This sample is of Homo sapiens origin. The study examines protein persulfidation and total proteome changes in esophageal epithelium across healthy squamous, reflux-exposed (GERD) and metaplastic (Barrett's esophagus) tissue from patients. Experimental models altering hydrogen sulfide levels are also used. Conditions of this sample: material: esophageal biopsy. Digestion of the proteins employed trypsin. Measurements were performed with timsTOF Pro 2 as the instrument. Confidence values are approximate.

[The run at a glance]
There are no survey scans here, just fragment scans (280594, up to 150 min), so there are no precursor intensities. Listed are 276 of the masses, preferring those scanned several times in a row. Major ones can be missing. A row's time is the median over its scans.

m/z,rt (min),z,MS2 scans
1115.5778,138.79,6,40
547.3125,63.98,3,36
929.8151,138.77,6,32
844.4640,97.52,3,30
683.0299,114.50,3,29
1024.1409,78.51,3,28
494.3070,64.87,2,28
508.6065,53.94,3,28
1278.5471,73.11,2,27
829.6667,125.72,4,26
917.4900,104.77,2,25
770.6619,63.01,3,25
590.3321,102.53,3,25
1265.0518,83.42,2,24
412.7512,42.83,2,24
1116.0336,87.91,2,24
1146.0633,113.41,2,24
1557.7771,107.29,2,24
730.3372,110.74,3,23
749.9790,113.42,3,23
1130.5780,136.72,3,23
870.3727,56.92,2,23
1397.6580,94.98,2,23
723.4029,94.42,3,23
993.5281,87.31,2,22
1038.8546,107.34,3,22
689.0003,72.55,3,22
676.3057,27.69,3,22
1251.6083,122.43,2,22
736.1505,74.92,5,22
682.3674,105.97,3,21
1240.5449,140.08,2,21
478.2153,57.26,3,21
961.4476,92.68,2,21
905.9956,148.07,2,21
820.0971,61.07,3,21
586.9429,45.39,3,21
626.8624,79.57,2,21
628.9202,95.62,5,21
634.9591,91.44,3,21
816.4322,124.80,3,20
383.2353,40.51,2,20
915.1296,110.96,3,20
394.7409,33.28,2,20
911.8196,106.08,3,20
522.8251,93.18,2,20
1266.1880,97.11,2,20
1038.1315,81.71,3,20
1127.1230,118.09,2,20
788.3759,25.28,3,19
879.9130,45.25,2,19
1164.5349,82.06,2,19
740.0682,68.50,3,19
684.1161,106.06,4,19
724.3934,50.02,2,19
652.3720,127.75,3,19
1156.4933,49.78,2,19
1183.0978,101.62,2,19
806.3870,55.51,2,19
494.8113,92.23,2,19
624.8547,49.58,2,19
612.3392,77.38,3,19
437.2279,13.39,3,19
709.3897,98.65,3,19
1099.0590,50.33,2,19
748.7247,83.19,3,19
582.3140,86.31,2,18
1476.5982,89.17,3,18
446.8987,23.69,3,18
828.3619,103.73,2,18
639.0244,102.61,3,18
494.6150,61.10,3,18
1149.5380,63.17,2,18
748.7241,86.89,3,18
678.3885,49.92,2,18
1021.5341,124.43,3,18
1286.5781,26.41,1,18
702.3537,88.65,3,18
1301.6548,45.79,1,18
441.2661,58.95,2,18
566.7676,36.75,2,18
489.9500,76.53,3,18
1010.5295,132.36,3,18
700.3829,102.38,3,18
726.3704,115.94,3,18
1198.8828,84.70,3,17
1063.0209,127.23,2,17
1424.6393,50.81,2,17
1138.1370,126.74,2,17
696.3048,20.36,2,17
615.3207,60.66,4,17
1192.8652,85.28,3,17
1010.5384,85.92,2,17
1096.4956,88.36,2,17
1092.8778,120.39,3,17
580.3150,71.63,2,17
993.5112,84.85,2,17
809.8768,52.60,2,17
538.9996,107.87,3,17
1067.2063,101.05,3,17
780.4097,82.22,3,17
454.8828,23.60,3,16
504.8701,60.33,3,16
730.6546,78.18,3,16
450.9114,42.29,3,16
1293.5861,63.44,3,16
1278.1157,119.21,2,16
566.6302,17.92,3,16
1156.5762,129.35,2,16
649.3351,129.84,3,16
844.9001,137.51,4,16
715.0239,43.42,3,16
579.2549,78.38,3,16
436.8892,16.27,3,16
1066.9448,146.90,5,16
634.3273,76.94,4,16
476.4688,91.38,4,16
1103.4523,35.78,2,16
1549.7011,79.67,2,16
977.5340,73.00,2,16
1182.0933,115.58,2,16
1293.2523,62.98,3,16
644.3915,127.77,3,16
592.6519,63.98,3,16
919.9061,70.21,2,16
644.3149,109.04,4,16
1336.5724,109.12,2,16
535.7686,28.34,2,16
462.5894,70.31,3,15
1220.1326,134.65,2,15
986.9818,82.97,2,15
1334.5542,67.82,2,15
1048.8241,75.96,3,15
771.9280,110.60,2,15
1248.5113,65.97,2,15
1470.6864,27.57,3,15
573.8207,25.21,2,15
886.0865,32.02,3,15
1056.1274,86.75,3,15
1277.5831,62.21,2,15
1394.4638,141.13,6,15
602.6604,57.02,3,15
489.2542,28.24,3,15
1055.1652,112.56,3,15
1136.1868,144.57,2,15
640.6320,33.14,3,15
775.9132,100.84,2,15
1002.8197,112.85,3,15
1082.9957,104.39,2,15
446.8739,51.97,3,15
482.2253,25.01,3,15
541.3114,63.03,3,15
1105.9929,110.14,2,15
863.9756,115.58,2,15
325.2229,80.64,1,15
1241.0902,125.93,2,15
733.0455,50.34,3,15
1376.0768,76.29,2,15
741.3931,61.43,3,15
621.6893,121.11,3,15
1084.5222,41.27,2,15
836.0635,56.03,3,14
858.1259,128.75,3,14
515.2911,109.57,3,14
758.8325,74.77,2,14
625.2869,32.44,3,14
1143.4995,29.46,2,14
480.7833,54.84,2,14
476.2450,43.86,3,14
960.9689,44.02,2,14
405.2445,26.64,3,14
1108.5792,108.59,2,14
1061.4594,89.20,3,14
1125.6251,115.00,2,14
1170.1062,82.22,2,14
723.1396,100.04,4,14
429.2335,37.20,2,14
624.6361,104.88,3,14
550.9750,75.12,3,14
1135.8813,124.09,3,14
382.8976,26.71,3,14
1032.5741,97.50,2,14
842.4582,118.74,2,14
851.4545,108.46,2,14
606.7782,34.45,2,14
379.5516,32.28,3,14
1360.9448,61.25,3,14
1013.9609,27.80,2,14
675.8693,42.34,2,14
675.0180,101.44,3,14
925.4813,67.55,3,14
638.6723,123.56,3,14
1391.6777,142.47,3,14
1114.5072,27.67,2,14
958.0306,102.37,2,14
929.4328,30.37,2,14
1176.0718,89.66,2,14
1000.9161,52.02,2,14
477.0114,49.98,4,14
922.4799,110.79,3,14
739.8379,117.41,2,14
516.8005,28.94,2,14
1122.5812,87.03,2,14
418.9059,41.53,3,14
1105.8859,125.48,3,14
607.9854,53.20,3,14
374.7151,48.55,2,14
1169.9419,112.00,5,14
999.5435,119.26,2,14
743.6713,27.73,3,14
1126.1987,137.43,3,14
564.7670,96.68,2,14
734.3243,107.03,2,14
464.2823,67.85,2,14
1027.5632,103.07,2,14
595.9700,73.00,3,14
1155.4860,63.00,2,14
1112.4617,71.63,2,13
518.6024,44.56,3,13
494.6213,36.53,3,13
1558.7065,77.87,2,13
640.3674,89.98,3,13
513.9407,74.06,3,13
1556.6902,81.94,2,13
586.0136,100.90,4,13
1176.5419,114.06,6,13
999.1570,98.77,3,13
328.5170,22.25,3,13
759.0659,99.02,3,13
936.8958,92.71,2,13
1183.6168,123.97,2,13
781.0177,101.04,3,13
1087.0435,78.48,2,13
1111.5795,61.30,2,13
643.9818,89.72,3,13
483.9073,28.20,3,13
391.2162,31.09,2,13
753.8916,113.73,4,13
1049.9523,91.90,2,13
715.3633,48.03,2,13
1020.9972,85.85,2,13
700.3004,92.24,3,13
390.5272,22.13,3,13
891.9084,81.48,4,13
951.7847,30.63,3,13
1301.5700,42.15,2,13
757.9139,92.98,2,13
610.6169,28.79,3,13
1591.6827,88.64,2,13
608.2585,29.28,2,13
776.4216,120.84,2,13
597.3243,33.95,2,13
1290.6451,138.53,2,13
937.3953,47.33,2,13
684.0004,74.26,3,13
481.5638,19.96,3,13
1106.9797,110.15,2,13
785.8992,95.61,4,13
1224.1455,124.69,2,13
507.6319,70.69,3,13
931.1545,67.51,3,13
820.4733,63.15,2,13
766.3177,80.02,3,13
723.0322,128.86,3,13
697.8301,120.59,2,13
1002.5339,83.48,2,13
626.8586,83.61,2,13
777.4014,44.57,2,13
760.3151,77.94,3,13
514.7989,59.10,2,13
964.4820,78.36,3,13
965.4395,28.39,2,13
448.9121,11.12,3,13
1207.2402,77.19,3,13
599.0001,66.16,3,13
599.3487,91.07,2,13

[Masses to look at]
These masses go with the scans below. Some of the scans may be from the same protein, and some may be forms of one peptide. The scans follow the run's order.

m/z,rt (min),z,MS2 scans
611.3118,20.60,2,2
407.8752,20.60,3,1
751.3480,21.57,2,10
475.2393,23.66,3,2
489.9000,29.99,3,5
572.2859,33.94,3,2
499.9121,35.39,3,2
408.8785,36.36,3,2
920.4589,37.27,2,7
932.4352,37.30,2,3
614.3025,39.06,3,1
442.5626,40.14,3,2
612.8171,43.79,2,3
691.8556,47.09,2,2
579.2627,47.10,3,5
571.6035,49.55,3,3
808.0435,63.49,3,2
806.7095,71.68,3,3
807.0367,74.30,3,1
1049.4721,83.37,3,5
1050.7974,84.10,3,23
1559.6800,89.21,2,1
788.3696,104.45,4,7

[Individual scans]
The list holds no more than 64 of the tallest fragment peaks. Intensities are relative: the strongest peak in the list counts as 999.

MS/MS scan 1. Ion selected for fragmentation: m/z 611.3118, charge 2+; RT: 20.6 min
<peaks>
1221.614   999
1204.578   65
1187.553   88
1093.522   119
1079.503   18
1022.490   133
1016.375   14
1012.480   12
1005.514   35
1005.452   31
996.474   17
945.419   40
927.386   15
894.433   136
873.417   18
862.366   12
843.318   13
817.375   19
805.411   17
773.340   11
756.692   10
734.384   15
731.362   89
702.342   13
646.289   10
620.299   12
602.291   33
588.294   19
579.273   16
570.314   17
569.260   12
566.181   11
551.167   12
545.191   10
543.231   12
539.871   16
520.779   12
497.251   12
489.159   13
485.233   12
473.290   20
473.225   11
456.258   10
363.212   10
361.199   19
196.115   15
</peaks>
Explained peaks:
473.290 → y4
731.362 → y6 +EE
894.433 → y7 +Y
1022.490 → y8 +Q
1093.522 → y9 +A
620.299 → b5
456.258 → y4-NH3
1005.452 → y8-NH3
602.291 → b5-H2O
1221.614 → precursor
Possible peptides:
  KAQYEEIANR (prob. 99%)

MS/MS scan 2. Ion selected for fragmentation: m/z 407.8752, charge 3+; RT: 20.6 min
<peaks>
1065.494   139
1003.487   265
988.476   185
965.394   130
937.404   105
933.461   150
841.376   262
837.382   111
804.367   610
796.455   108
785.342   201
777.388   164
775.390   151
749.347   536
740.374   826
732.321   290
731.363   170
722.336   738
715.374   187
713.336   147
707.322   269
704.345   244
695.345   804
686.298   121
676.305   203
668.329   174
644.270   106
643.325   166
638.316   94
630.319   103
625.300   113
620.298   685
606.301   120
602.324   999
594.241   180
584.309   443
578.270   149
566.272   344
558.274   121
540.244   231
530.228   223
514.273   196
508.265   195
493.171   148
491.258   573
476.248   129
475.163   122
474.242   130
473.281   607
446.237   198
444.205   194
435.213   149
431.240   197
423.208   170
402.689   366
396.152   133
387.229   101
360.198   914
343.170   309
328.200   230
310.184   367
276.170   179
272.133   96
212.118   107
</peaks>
Same neutral mass as scan 1, at another charge and at about the same time. The peaks in common include that scan's b5, y4 and y6.
Explained peaks:
360.198 → y3 +ANR
473.281 → y4 +I
602.324 → y5 +E
731.363 → y6 +E
328.200 → b3 +KAQ
491.258 → b4 +Y
620.298 → b5 +E
749.347 → b6 +E
933.461 → b8 +IA
272.133 → y2-NH3
343.170 → y3-NH3
584.309 → y5-H2O
310.184 → b3-H2O
474.242 → b4-NH3
732.321 → b6-NH3
423.208 → b7-NH3++
Possible peptides:
  KAQYEEIANR (prob. 99%)

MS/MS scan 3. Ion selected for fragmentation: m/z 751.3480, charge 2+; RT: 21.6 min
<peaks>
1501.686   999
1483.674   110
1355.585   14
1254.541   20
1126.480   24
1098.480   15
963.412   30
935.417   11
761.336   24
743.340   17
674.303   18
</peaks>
Explained peaks:
674.303 → b6
761.336 → b7 +S
963.412 → b8 +W[Oxidation]
1126.480 → b9 +Y
1254.541 → b10 +Q
1355.585 → b11 +T
743.340 → b7-H2O
935.417 → a8
1098.480 → a9
1501.686 → precursor
Possible peptides:
  SRTEAESW[Oxidation]YQTK (prob. 40%)

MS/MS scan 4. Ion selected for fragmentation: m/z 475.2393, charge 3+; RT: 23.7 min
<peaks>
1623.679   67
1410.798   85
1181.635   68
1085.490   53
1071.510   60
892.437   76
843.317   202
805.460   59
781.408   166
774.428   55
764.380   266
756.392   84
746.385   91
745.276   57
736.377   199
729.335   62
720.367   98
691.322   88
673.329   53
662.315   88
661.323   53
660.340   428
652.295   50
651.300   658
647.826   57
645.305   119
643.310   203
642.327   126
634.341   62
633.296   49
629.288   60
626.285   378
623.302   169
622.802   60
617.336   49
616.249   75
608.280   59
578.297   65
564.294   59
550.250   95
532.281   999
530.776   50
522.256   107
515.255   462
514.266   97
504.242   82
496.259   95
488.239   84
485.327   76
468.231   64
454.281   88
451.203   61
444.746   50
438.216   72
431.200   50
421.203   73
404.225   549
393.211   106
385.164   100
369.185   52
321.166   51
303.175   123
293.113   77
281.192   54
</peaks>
Explained peaks:
303.175 → y3 +AGR
404.225 → y4 +T
532.281 → y5 +Q
660.340 → y6 +Q
393.211 → b3 +TKY
522.256 → b4 +E
651.300 → b5 +E
764.380 → b6 +L
892.437 → b7 +Q
514.266 → y5-H2O
515.255 → y5-NH3
642.327 → y6-H2O
643.310 → y6-NH3
756.392 → y7-NH3
504.242 → b4-H2O
438.216 → b7-NH3++
623.302 → a5
293.113 → internal-YE
550.250 → internal-KYEE
Possible peptides:
  TKYEELQQTAGR (prob. 99%)

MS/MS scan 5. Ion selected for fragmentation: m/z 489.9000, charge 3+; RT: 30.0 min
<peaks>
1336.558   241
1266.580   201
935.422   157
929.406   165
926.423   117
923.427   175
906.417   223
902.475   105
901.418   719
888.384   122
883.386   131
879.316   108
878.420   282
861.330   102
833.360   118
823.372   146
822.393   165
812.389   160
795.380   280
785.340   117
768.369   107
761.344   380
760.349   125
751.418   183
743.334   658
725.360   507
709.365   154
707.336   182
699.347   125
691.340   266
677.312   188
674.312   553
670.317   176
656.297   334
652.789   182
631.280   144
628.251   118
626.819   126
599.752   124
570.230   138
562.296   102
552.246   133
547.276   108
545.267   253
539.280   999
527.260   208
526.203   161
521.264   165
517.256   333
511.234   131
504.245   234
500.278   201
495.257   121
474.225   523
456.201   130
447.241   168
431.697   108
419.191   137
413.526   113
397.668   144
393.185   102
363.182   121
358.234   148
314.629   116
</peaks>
Explained peaks:
539.280 → y4
725.360 → y5 +W
363.182 → y5++
812.389 → y6 +S
923.427 → y7 +E[Dehydrated]
474.225 → b4
545.267 → b5 +A
656.297 → b6 +E[Dehydrated]
743.334 → b7 +S
929.406 → b8 +W
521.264 → y4-H2O
527.260 → b5-H2O
456.201 → b8-H2O++
901.418 → a8
Possible peptides:
  SRTEAE[Dehydrated]SWYQTK (prob. 30%)
  SRTEAES[Dehydrated]WYQTK (prob. 10%)
Too few site-determining ions to place the modification firmly.

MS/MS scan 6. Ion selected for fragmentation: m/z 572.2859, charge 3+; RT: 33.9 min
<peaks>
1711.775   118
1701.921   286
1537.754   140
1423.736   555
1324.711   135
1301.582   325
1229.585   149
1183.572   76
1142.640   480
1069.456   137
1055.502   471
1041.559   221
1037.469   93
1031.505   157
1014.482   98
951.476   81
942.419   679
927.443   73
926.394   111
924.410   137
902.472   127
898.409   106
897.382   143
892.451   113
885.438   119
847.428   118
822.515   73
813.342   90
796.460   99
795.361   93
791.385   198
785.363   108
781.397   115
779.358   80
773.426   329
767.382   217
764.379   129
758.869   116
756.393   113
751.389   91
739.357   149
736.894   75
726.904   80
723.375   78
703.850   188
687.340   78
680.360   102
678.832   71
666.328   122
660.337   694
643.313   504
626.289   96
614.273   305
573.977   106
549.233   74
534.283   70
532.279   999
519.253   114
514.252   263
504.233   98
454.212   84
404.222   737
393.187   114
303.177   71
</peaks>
Against scan 4, this peptide measures about 291.14 Da heavier. Recurring here: that scan's y3, y4, y5 and y6. Moved by the same mass: that scan's b5 to 942.419 (b7 here), b6 to 1055.502 (b8 here), b7 to 1183.572 (b9 here).
Explained peaks:
303.177 → y3 +AGR
404.222 → y4 +T
532.279 → y5 +Q
660.337 → y6 +Q
773.426 → y7 +L
902.472 → y8 +E
1031.505 → y9 +E
1423.736 → y12 +TKY
942.419 → b7
1055.502 → b8 +L
1183.572 → b9 +Q
643.313 → y6-NH3
756.393 → y7-NH3
885.438 → y8-NH3
1014.482 → y9-NH3
703.850 → y12-NH3++
767.382 → y13-H2O++
666.328 → b5-H2O
795.361 → b6-H2O
924.410 → b7-H2O
519.253 → b8-H2O++
Possible peptides:
  YQTKYEELQQTAGR (prob. 99%)

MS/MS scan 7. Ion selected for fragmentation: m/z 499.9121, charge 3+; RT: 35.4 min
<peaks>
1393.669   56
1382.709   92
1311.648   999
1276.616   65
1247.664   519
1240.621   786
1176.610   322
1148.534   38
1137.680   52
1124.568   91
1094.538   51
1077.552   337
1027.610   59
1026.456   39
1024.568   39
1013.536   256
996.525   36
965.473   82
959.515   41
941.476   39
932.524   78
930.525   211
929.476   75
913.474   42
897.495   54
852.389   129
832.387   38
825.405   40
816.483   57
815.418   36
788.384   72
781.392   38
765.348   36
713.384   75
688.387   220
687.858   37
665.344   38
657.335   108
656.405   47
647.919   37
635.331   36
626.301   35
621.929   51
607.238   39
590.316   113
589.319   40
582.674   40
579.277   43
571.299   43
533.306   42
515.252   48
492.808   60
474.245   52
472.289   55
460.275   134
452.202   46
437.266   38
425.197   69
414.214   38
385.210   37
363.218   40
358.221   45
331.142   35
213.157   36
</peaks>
Explained peaks:
460.275 → y4
589.319 → y5 +E
688.387 → y6 +V
816.483 → y7 +K
930.525 → y8 +N
1077.552 → y9 +M[Oxidation]
1240.621 → y10 +Y
414.214 → y10+++
1311.648 → y11 +A
1382.709 → y12 +A
1247.664 → y11-CH4SO
Possible peptides:
  DAAYM[Oxidation]NKVELEAK (prob. 99%)

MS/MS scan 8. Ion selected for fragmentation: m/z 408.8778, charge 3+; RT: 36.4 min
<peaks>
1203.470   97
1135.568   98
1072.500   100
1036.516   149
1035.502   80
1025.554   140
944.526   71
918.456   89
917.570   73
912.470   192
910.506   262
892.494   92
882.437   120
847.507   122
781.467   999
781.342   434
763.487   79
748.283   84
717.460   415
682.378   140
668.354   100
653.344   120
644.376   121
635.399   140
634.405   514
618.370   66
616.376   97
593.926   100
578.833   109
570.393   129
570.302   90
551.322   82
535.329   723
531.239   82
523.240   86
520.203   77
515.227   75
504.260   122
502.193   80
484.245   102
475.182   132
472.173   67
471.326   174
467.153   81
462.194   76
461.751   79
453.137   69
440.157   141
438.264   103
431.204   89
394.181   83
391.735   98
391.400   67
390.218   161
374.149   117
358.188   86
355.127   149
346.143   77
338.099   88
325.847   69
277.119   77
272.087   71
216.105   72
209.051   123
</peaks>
Explained peaks:
535.329 → y4
634.405 → y5 +V
781.467 → y6 +F
910.506 → y7 +E
471.326 → y4-CH4SO
570.393 → y5-CH4SO
892.494 → y7-H2O
504.260 → y8-NH3++
1135.568 → y9-H2O
394.181 → internal-FVM[Oxidation]
520.203 → internal-ENEF
Possible peptides:
  AENEFVM[Oxidation]LKK (prob. 60%)

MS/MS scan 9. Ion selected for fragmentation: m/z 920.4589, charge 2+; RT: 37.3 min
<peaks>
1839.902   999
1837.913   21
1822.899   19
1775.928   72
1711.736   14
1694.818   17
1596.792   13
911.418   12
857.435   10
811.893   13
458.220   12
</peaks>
Explained peaks:
1596.792 → y14
458.220 → b4
811.893 → b14++
1694.818 → y15-NH3
Possible peptides:
  KDVDAAYM[Oxidation]NKVELEAK (prob. 60%)

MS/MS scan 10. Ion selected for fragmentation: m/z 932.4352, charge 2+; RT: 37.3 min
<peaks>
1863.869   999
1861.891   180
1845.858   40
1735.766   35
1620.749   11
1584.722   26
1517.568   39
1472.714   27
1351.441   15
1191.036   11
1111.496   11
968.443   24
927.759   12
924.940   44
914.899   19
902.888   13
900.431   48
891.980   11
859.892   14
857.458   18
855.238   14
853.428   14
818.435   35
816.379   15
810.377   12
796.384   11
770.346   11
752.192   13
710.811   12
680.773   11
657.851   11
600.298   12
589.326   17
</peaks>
Explained peaks:
1620.749 → y14
1735.766 → y15 +D
600.298 → b6
859.892 → y15-NH3++
1863.869 → precursor
Possible peptides:
  KDVDAAYM[Oxidation]NKVELEAK plus an aluminium ion in place of three protons (+23.958 Da), site not determined (prob. 40%)

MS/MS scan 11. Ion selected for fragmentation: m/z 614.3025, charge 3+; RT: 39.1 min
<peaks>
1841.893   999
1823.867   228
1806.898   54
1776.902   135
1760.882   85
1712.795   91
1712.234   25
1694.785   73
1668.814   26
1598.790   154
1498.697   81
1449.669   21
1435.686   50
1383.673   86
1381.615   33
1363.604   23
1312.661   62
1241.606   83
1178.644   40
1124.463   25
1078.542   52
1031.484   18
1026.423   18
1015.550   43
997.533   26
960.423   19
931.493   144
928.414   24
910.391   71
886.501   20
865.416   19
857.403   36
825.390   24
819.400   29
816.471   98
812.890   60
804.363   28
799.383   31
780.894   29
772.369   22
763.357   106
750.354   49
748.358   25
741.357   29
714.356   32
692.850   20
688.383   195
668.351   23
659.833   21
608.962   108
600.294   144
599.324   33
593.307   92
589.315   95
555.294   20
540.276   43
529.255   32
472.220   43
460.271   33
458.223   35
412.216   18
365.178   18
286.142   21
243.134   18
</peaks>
Relative to scan 7, the neutral mass is about 343.17 Da heavier. Recurring here: scan 7's y4, y5, y6 and y7.
Explained peaks:
460.271 → y4
589.315 → y5 +E
688.383 → y6 +V
816.471 → y7 +K
931.493 → y8 +N[Deamidated]
1078.542 → y9 +M[Oxidation]
1241.606 → y10 +Y
1312.661 → y11 +A
1383.673 → y12 +A
1498.697 → y13 +D
799.383 → y14++ +V
1712.795 → y15 +D
458.223 → b4
529.255 → b5 +A
600.294 → b6 +A
763.357 → b7 +Y
910.391 → b8 +M[Oxidation]
1381.615 → b12
1694.785 → b15 +LEA
741.357 → y13-NH3++
1363.604 → b12-H2O
Possible peptides:
  KDVDAAYM[Oxidation]N[Deamidated]KVELEAK (prob. 98%)

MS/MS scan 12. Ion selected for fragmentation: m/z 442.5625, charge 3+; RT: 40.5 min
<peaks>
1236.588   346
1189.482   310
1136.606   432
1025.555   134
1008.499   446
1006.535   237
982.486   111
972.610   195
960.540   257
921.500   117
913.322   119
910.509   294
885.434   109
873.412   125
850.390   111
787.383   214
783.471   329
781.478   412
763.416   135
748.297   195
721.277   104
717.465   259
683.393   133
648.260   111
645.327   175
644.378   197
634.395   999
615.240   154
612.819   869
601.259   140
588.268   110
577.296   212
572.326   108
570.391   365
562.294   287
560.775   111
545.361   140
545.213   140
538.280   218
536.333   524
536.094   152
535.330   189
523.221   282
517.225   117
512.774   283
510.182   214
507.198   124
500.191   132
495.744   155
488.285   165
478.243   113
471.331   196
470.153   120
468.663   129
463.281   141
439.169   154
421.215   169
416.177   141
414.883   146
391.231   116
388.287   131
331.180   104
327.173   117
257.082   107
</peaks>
Explained peaks:
388.287 → y3 +LKK
535.330 → y4 +M[Oxidation]
634.395 → y5 +V
781.478 → y6 +F
391.231 → y6++
910.509 → y7 +E
512.774 → y8++ +N
577.296 → y9++ +E
612.819 → y10++ +A
416.177 → b4
545.213 → b5 +E
471.331 → y4-CH4SO
717.465 → y6-CH4SO
1006.535 → y8-H2O
517.225 → a5
523.221 → internal-EFVM[Oxidation]
Possible peptides:
  TAENEFVM[Oxidation]LKK (prob. 99%)

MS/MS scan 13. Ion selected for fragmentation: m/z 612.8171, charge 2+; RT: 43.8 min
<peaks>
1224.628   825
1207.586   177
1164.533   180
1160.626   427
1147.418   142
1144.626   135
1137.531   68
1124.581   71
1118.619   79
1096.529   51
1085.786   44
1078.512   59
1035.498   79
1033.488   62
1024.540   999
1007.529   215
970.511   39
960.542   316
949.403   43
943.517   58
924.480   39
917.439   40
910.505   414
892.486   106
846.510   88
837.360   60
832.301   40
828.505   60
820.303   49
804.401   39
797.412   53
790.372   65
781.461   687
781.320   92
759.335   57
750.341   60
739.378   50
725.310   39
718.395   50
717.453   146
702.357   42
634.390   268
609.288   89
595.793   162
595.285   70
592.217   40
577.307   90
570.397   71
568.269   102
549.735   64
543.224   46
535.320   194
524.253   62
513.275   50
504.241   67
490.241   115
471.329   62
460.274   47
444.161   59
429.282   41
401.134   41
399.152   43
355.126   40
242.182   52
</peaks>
Relative to scan 12, this peptide measures about 101.05 Da lighter. The peaks in common include scan 12's y4, y5, y6, y7 and y9++. Moved by the same mass: scan 12's b5 to 444.161 (b4 here).
Explained peaks:
535.320 → y4
634.390 → y5 +V
781.461 → y6 +F
910.505 → y7 +E
1024.540 → y8 +N
577.307 → y9++ +E
444.161 → b4
837.360 → b7 +FVM[Oxidation]
1078.512 → b9 +LK
471.329 → y4-CH4SO
570.397 → y5-CH4SO
892.486 → y7-H2O
960.542 → y8-CH4SO
1007.529 → y8-NH3
820.303 → b7-NH3
1224.628 → precursor
Possible peptides:
  AENEFVM[Oxidation]LKK (prob. 99%)

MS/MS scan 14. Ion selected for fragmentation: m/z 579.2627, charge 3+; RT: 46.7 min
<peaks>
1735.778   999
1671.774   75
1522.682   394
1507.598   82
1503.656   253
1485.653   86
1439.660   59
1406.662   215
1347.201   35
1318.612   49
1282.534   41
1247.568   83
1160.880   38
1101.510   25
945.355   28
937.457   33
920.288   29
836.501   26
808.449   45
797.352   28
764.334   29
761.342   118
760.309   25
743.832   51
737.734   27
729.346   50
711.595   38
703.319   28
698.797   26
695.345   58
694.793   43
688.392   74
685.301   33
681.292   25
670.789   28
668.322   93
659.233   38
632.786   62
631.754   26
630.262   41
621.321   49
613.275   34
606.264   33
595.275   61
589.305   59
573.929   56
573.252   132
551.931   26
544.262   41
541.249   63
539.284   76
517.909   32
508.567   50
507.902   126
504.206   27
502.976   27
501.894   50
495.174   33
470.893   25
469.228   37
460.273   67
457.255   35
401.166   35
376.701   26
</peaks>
Explained peaks: nothing assigned
Possible peptides: none found

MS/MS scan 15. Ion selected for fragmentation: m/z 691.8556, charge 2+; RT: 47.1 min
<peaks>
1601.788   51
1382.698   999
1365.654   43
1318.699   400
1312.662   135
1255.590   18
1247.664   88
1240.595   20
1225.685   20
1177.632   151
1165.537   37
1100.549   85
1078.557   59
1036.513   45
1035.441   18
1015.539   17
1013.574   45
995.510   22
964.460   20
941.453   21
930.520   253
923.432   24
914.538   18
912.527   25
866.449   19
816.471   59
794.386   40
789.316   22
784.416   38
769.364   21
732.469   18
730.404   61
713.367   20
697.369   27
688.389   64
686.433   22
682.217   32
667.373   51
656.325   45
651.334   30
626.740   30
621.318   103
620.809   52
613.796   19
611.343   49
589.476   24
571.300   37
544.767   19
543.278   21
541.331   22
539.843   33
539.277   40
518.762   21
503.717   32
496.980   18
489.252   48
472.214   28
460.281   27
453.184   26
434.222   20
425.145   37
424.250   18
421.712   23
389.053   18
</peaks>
Against scan 7, the neutral mass is about 115.02 Da lighter. Recurring here: that scan's y4, y6, y7 and y8.
Explained peaks:
460.281 → y4
688.389 → y6 +VE
816.471 → y7 +K
930.520 → y8 +N
539.277 → y9++ +M[Oxidation]
620.809 → y10++ +Y
656.325 → y11++ +A
453.184 → b4
794.386 → b7 +NKV
923.432 → b8 +E
1036.513 → b9 +L
518.762 → b9++
1165.537 → b10 +E
571.300 → y5-H2O
912.527 → y8-H2O
1247.664 → y11-CH4SO
1382.698 → precursor
489.252 → internal-M[Oxidation]NKV
Possible peptides:
  AAYM[Oxidation]NKVELEAK (prob. 99%)

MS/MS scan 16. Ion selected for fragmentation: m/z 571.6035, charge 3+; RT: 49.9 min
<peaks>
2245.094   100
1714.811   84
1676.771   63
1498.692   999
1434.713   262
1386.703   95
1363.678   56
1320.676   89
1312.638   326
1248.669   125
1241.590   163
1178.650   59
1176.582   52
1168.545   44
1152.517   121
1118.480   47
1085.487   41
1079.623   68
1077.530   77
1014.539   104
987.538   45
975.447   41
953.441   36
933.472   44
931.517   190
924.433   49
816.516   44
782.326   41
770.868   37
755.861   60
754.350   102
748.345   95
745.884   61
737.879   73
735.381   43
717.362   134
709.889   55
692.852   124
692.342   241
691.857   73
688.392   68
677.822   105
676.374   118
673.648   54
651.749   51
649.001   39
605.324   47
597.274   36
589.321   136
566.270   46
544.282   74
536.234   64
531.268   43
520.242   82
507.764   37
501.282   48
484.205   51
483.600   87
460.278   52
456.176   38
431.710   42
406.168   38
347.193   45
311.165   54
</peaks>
Compared with scan 11, this peptide measures about 128.10 Da lighter. Recurring here: that scan's y4, y5, y6, y10, y11 and y13.
Explained peaks:
347.193 → y3 +EAK
460.278 → y4 +L
589.321 → y5 +E
688.392 → y6 +V
931.517 → y8 +N[Deamidated]K
1241.590 → y10 +YM[Oxidation]
1312.638 → y11 +A
692.342 → y12++ +A
1498.692 → y13 +D
748.345 → b13++
531.268 → y9-NH3++
1434.713 → y13-CH4SO
Possible peptides:
  DVDAAYM[Oxidation]N[Deamidated]KVELEAK (prob. 98%)

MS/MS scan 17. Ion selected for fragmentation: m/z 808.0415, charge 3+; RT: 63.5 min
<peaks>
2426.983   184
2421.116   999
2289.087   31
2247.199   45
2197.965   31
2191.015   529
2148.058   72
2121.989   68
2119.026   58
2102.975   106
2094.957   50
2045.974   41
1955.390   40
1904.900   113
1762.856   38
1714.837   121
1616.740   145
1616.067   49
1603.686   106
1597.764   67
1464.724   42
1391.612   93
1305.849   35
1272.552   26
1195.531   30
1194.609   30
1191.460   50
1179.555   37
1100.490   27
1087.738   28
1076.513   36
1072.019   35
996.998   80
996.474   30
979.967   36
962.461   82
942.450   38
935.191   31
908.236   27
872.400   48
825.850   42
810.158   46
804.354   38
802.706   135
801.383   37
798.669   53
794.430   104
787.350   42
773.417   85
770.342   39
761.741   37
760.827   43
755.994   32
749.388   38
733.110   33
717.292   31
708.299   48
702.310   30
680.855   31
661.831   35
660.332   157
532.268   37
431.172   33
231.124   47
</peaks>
Explained peaks:
660.332 → y6
773.417 → y7 +L
661.831 → y11++
1714.837 → y14 +YQT
1904.900 → y15 +W[Trp->Kynurenin]
996.474 → y16++ +S
431.172 → b4
1391.612 → b11
760.827 → b12++ +E
2191.015 → b18
2102.975 → y17-H2O
Possible peptides:
  TEAESW[Trp->Kynurenin]YQTKYEELQQTAGR (prob. 40%)

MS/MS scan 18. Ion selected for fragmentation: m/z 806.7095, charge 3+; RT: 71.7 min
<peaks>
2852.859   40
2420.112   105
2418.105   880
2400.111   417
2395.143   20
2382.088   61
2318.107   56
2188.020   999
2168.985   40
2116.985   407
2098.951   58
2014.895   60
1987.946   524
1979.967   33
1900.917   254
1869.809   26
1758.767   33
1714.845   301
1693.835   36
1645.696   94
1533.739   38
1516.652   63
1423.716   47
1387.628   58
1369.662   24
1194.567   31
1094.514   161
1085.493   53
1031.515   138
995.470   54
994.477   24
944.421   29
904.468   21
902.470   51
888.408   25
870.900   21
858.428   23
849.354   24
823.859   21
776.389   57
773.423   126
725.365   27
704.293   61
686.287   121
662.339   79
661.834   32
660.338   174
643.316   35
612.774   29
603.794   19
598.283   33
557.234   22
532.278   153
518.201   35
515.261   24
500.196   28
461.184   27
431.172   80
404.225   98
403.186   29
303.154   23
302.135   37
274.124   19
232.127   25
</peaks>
Relative to scan 6, the neutral mass is about 703.27 Da heavier. The peaks in common include that scan's y4, y5, y6, y7, y8, y9 and y12. Moved by the same mass: scan 6's b7 to 1645.696 (b13 here), b8 to 1758.767 (b14 here).
Explained peaks:
404.225 → y4
532.278 → y5 +Q
660.338 → y6 +Q
773.423 → y7 +L
902.470 → y8 +E
1031.515 → y9 +E
1194.567 → y10 +Y
661.834 → y11++ +K
1423.716 → y12 +T
776.389 → y13++ +Q
1714.845 → y14 +Y
1900.917 → y15 +W
1987.946 → y16 +S
994.477 → y16++
2116.985 → y17 +E
2188.020 → y18 +A
1094.514 → y18++
302.135 → b3 +TEA
431.172 → b4 +E
518.201 → b5 +S
704.293 → b6 +W
612.774 → b10++
1387.628 → b11 +Y
1516.652 → b12 +E
1645.696 → b13 +E
1758.767 → b14 +L
2014.895 → b16 +QQ
515.261 → y5-NH3
643.316 → y6-NH3
1533.739 → y13-H2O
500.196 → b5-H2O
686.287 → b6-H2O
849.354 → b7-H2O
870.900 → b14-H2O++
1869.809 → b15-NH3
2098.951 → b17-NH3
2168.985 → b18-H2O
1085.493 → b18-NH3++
2418.105 → precursor
Possible peptides:
  TEAESWYQTKYEELQQTAGR (prob. 99%)

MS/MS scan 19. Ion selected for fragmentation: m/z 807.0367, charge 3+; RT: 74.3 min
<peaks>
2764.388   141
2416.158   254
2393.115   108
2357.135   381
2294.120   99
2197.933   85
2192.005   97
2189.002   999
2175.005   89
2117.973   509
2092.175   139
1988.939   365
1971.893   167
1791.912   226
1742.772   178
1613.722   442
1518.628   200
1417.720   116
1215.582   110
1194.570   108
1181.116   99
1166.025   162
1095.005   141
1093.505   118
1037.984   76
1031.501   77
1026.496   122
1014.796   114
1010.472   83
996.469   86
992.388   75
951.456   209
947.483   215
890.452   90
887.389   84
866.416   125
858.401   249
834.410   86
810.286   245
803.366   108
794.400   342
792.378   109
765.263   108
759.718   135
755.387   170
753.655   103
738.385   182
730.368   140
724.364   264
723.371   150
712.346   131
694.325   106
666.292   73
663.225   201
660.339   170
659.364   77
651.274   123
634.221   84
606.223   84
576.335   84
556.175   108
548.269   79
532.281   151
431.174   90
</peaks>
Compared with scan 18, this peptide measures about 0.98 Da heavier. Recurring here: scan 18's b4, y5, y6, y9 and y10. Moved by the same mass, divided by the ion's charge: that scan's y16 to 1988.939, y17 to 2117.973, y18 to 2189.002, y18++ to 1095.005.
Explained peaks:
532.281 → y5
660.339 → y6 +Q
1031.501 → y9 +EEL
1194.570 → y10 +Y
858.401 → y14++
951.456 → y15++ +W
1988.939 → y16 +S
2117.973 → y17 +E
2189.002 → y18 +A
1095.005 → y18++
431.174 → b4
1971.893 → y16-NH3
Possible peptides:
  TEAESWYQ[Deamidated]TKYEELQQTAGR (prob. 90%)

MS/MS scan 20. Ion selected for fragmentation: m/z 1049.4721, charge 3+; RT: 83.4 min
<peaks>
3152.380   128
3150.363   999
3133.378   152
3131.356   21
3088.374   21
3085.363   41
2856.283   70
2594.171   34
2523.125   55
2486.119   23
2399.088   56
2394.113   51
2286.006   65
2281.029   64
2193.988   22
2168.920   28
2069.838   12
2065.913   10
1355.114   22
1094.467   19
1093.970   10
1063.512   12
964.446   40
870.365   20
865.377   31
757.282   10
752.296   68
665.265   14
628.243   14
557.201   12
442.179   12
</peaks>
Explained peaks: nothing assigned
Possible peptides: no confident match

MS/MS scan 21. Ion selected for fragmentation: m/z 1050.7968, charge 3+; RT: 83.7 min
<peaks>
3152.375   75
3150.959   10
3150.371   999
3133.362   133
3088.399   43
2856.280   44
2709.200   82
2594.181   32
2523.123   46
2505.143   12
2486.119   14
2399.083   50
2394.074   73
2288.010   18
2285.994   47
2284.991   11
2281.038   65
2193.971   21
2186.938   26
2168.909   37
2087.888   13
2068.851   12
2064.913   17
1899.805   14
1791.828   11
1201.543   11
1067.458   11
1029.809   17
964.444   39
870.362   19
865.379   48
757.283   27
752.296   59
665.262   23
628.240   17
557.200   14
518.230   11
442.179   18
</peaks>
Explained peaks:
518.230 → y4
2193.971 → y19
2281.038 → y20 +S
2394.074 → y21 +L
2523.123 → y22 +E
2594.181 → y23 +A
2709.200 → y24 +D
2856.280 → y25 +F
442.179 → b3 +M[Oxidation]FF
557.200 → b4 +D
628.240 → b5 +A
757.283 → b6 +E
870.362 → b7 +L
2505.143 → y22-H2O
1067.458 → b9-H2O
2284.991 → b20-NH3
3150.371 → precursor
Possible peptides:
  M[Oxidation]FFDAELSQM[Dioxidation]QTHVSDTSVVLSMDNNR (prob. 20%)
  MFFDAELSQM[Dioxidation]QTHVSDTSVVLSM[Oxidation]DNNR (prob. 10%)
  M[Dioxidation]FFDAELSQMQTHVSDTSVVLSM[Oxidation]DNNR (prob. 5%)
Too few site-determining ions to place the modification firmly.

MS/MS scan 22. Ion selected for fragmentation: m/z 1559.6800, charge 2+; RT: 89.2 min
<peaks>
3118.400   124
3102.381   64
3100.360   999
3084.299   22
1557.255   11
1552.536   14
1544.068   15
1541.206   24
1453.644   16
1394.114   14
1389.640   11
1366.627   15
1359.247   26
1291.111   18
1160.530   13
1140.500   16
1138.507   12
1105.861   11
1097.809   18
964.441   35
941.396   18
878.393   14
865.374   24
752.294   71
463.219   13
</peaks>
Explained peaks:
752.294 → y6
865.374 → y7 +L
964.441 → y8 +V
1453.644 → y13
941.396 → b8
1389.640 → y13-CH4SO
Possible peptides:
  MFFDAELSQMQTHVSDTSVVLSM[Oxidation]DNNR (prob. 60%)

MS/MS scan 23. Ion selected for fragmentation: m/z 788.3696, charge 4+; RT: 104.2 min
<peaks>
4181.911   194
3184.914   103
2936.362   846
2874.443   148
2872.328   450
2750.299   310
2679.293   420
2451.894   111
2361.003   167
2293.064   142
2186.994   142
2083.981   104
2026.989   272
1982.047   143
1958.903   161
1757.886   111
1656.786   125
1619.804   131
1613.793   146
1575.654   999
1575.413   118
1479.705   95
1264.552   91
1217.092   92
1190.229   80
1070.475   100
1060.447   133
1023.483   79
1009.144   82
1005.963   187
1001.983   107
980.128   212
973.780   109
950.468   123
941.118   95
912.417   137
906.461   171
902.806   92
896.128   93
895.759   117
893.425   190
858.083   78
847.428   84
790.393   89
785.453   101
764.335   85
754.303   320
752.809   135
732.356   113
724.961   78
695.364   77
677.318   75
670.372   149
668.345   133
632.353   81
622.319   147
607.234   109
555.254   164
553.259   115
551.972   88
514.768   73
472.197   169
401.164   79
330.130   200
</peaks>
Explained peaks:
555.254 → y4
668.345 → y5 +I
912.417 → y7 +DE
2679.293 → y22
2750.299 → y23 +A
941.118 → y24+++ +A
2936.362 → y25 +D
330.130 → b3 +DVD
401.164 → b4 +A
472.197 → b5 +A
Possible peptides:
  DVDAAYMNKVELEAKVDALM[Dioxidation]DEINFM[Oxidation]K (prob. 25%)
  DVDAAYM[Dioxidation]NKVELEAKVDALMDEINFM[Oxidation]K (prob. 10%)
Too few site-determining ions to place the modification firmly.

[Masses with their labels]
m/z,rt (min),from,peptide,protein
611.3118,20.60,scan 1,KAQYEEIANR,"KRT5 (or a close relative), a contaminant"
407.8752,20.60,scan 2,KAQYEEIANR,"KRT5 (or a close relative), a contaminant"
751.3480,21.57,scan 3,SRTEAESW[Oxidation]YQTK (only a guess),"KRT5 (or a close relative), a contaminant, if the peptide is right"
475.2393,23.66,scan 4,TKYEELQQTAGR,"KRT5 (or a close relative), a contaminant"
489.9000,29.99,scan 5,SRTEAE[Dehydrated]SWYQTK (only a guess),"KRT5 (or a close relative), a contaminant, if the peptide is right"
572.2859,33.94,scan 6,YQTKYEELQQTAGR,"KRT5 (or a close relative), a contaminant"
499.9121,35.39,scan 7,DAAYM[Oxidation]NKVELEAK,"KRT5 (or a close relative), a contaminant"
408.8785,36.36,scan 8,AENEFVM[Oxidation]LKK (uncertain),"KRT5 (or a close relative), a contaminant, if the peptide is right"
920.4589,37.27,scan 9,KDVDAAYM[Oxidation]NKVELEAK (uncertain),"KRT5 (or a close relative), a contaminant, if the peptide is right"
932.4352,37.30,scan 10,"KDVDAAYM[Oxidation]NKVELEAK plus an aluminium ion in place of three protons (+23.958 Da), site not determined (only a guess)","KRT5 (or a close relative), a contaminant, if the peptide is right"
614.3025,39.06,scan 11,KDVDAAYM[Oxidation]N[Deamidated]KVELEAK,"KRT5 (or a close relative), a contaminant"
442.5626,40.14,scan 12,TAENEFVM[Oxidation]LKK,"KRT5 (or a close relative), a contaminant"
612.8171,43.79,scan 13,AENEFVM[Oxidation]LKK,"KRT5 (or a close relative), a contaminant"
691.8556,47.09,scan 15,AAYM[Oxidation]NKVELEAK,"KRT5 (or a close relative), a contaminant"
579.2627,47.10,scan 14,unknown,-
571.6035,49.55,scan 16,DVDAAYM[Oxidation]N[Deamidated]KVELEAK,"KRT5 (or a close relative), a contaminant"
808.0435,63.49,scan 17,TEAESW[Trp->Kynurenin]YQTKYEELQQTAGR (only a guess),"KRT5 (or a close relative), a contaminant, if the peptide is right"
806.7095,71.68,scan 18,TEAESWYQTKYEELQQTAGR,"KRT5 (or a close relative), a contaminant"
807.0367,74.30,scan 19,TEAESWYQ[Deamidated]TKYEELQQTAGR,"KRT5 (or a close relative), a contaminant"
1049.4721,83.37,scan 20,unknown,-
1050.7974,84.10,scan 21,M[Oxidation]FFDAELSQM[Dioxidation]QTHVSDTSVVLSMDNNR (only a guess),"KRT5 (or a close relative), a contaminant, if the peptide is right"
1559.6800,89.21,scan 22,MFFDAELSQMQTHVSDTSVVLSM[Oxidation]DNNR (uncertain),"KRT5 (or a close relative), a contaminant, if the peptide is right"
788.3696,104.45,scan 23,DVDAAYMNKVELEAKVDALM[Dioxidation]DEINFM[Oxidation]K (only a guess),"KRT5 (or a close relative), a contaminant, if the peptide is right"

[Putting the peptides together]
- Scans 1, 2, 4, 6, 7, 11, 12, 13, 15, 16, 18 and 19: 10 peptides of Keratin, type II cytoskeletal 5 (KRT5, P13647), a common contaminant. These scans cover residues 267-292, 343-352 and 355-374 of its 590 residues. 4 of the peptides could also come from a close relative. Scans 3, 5, 8, 9, 10, 17, 21, 22 and 23 may belong here too.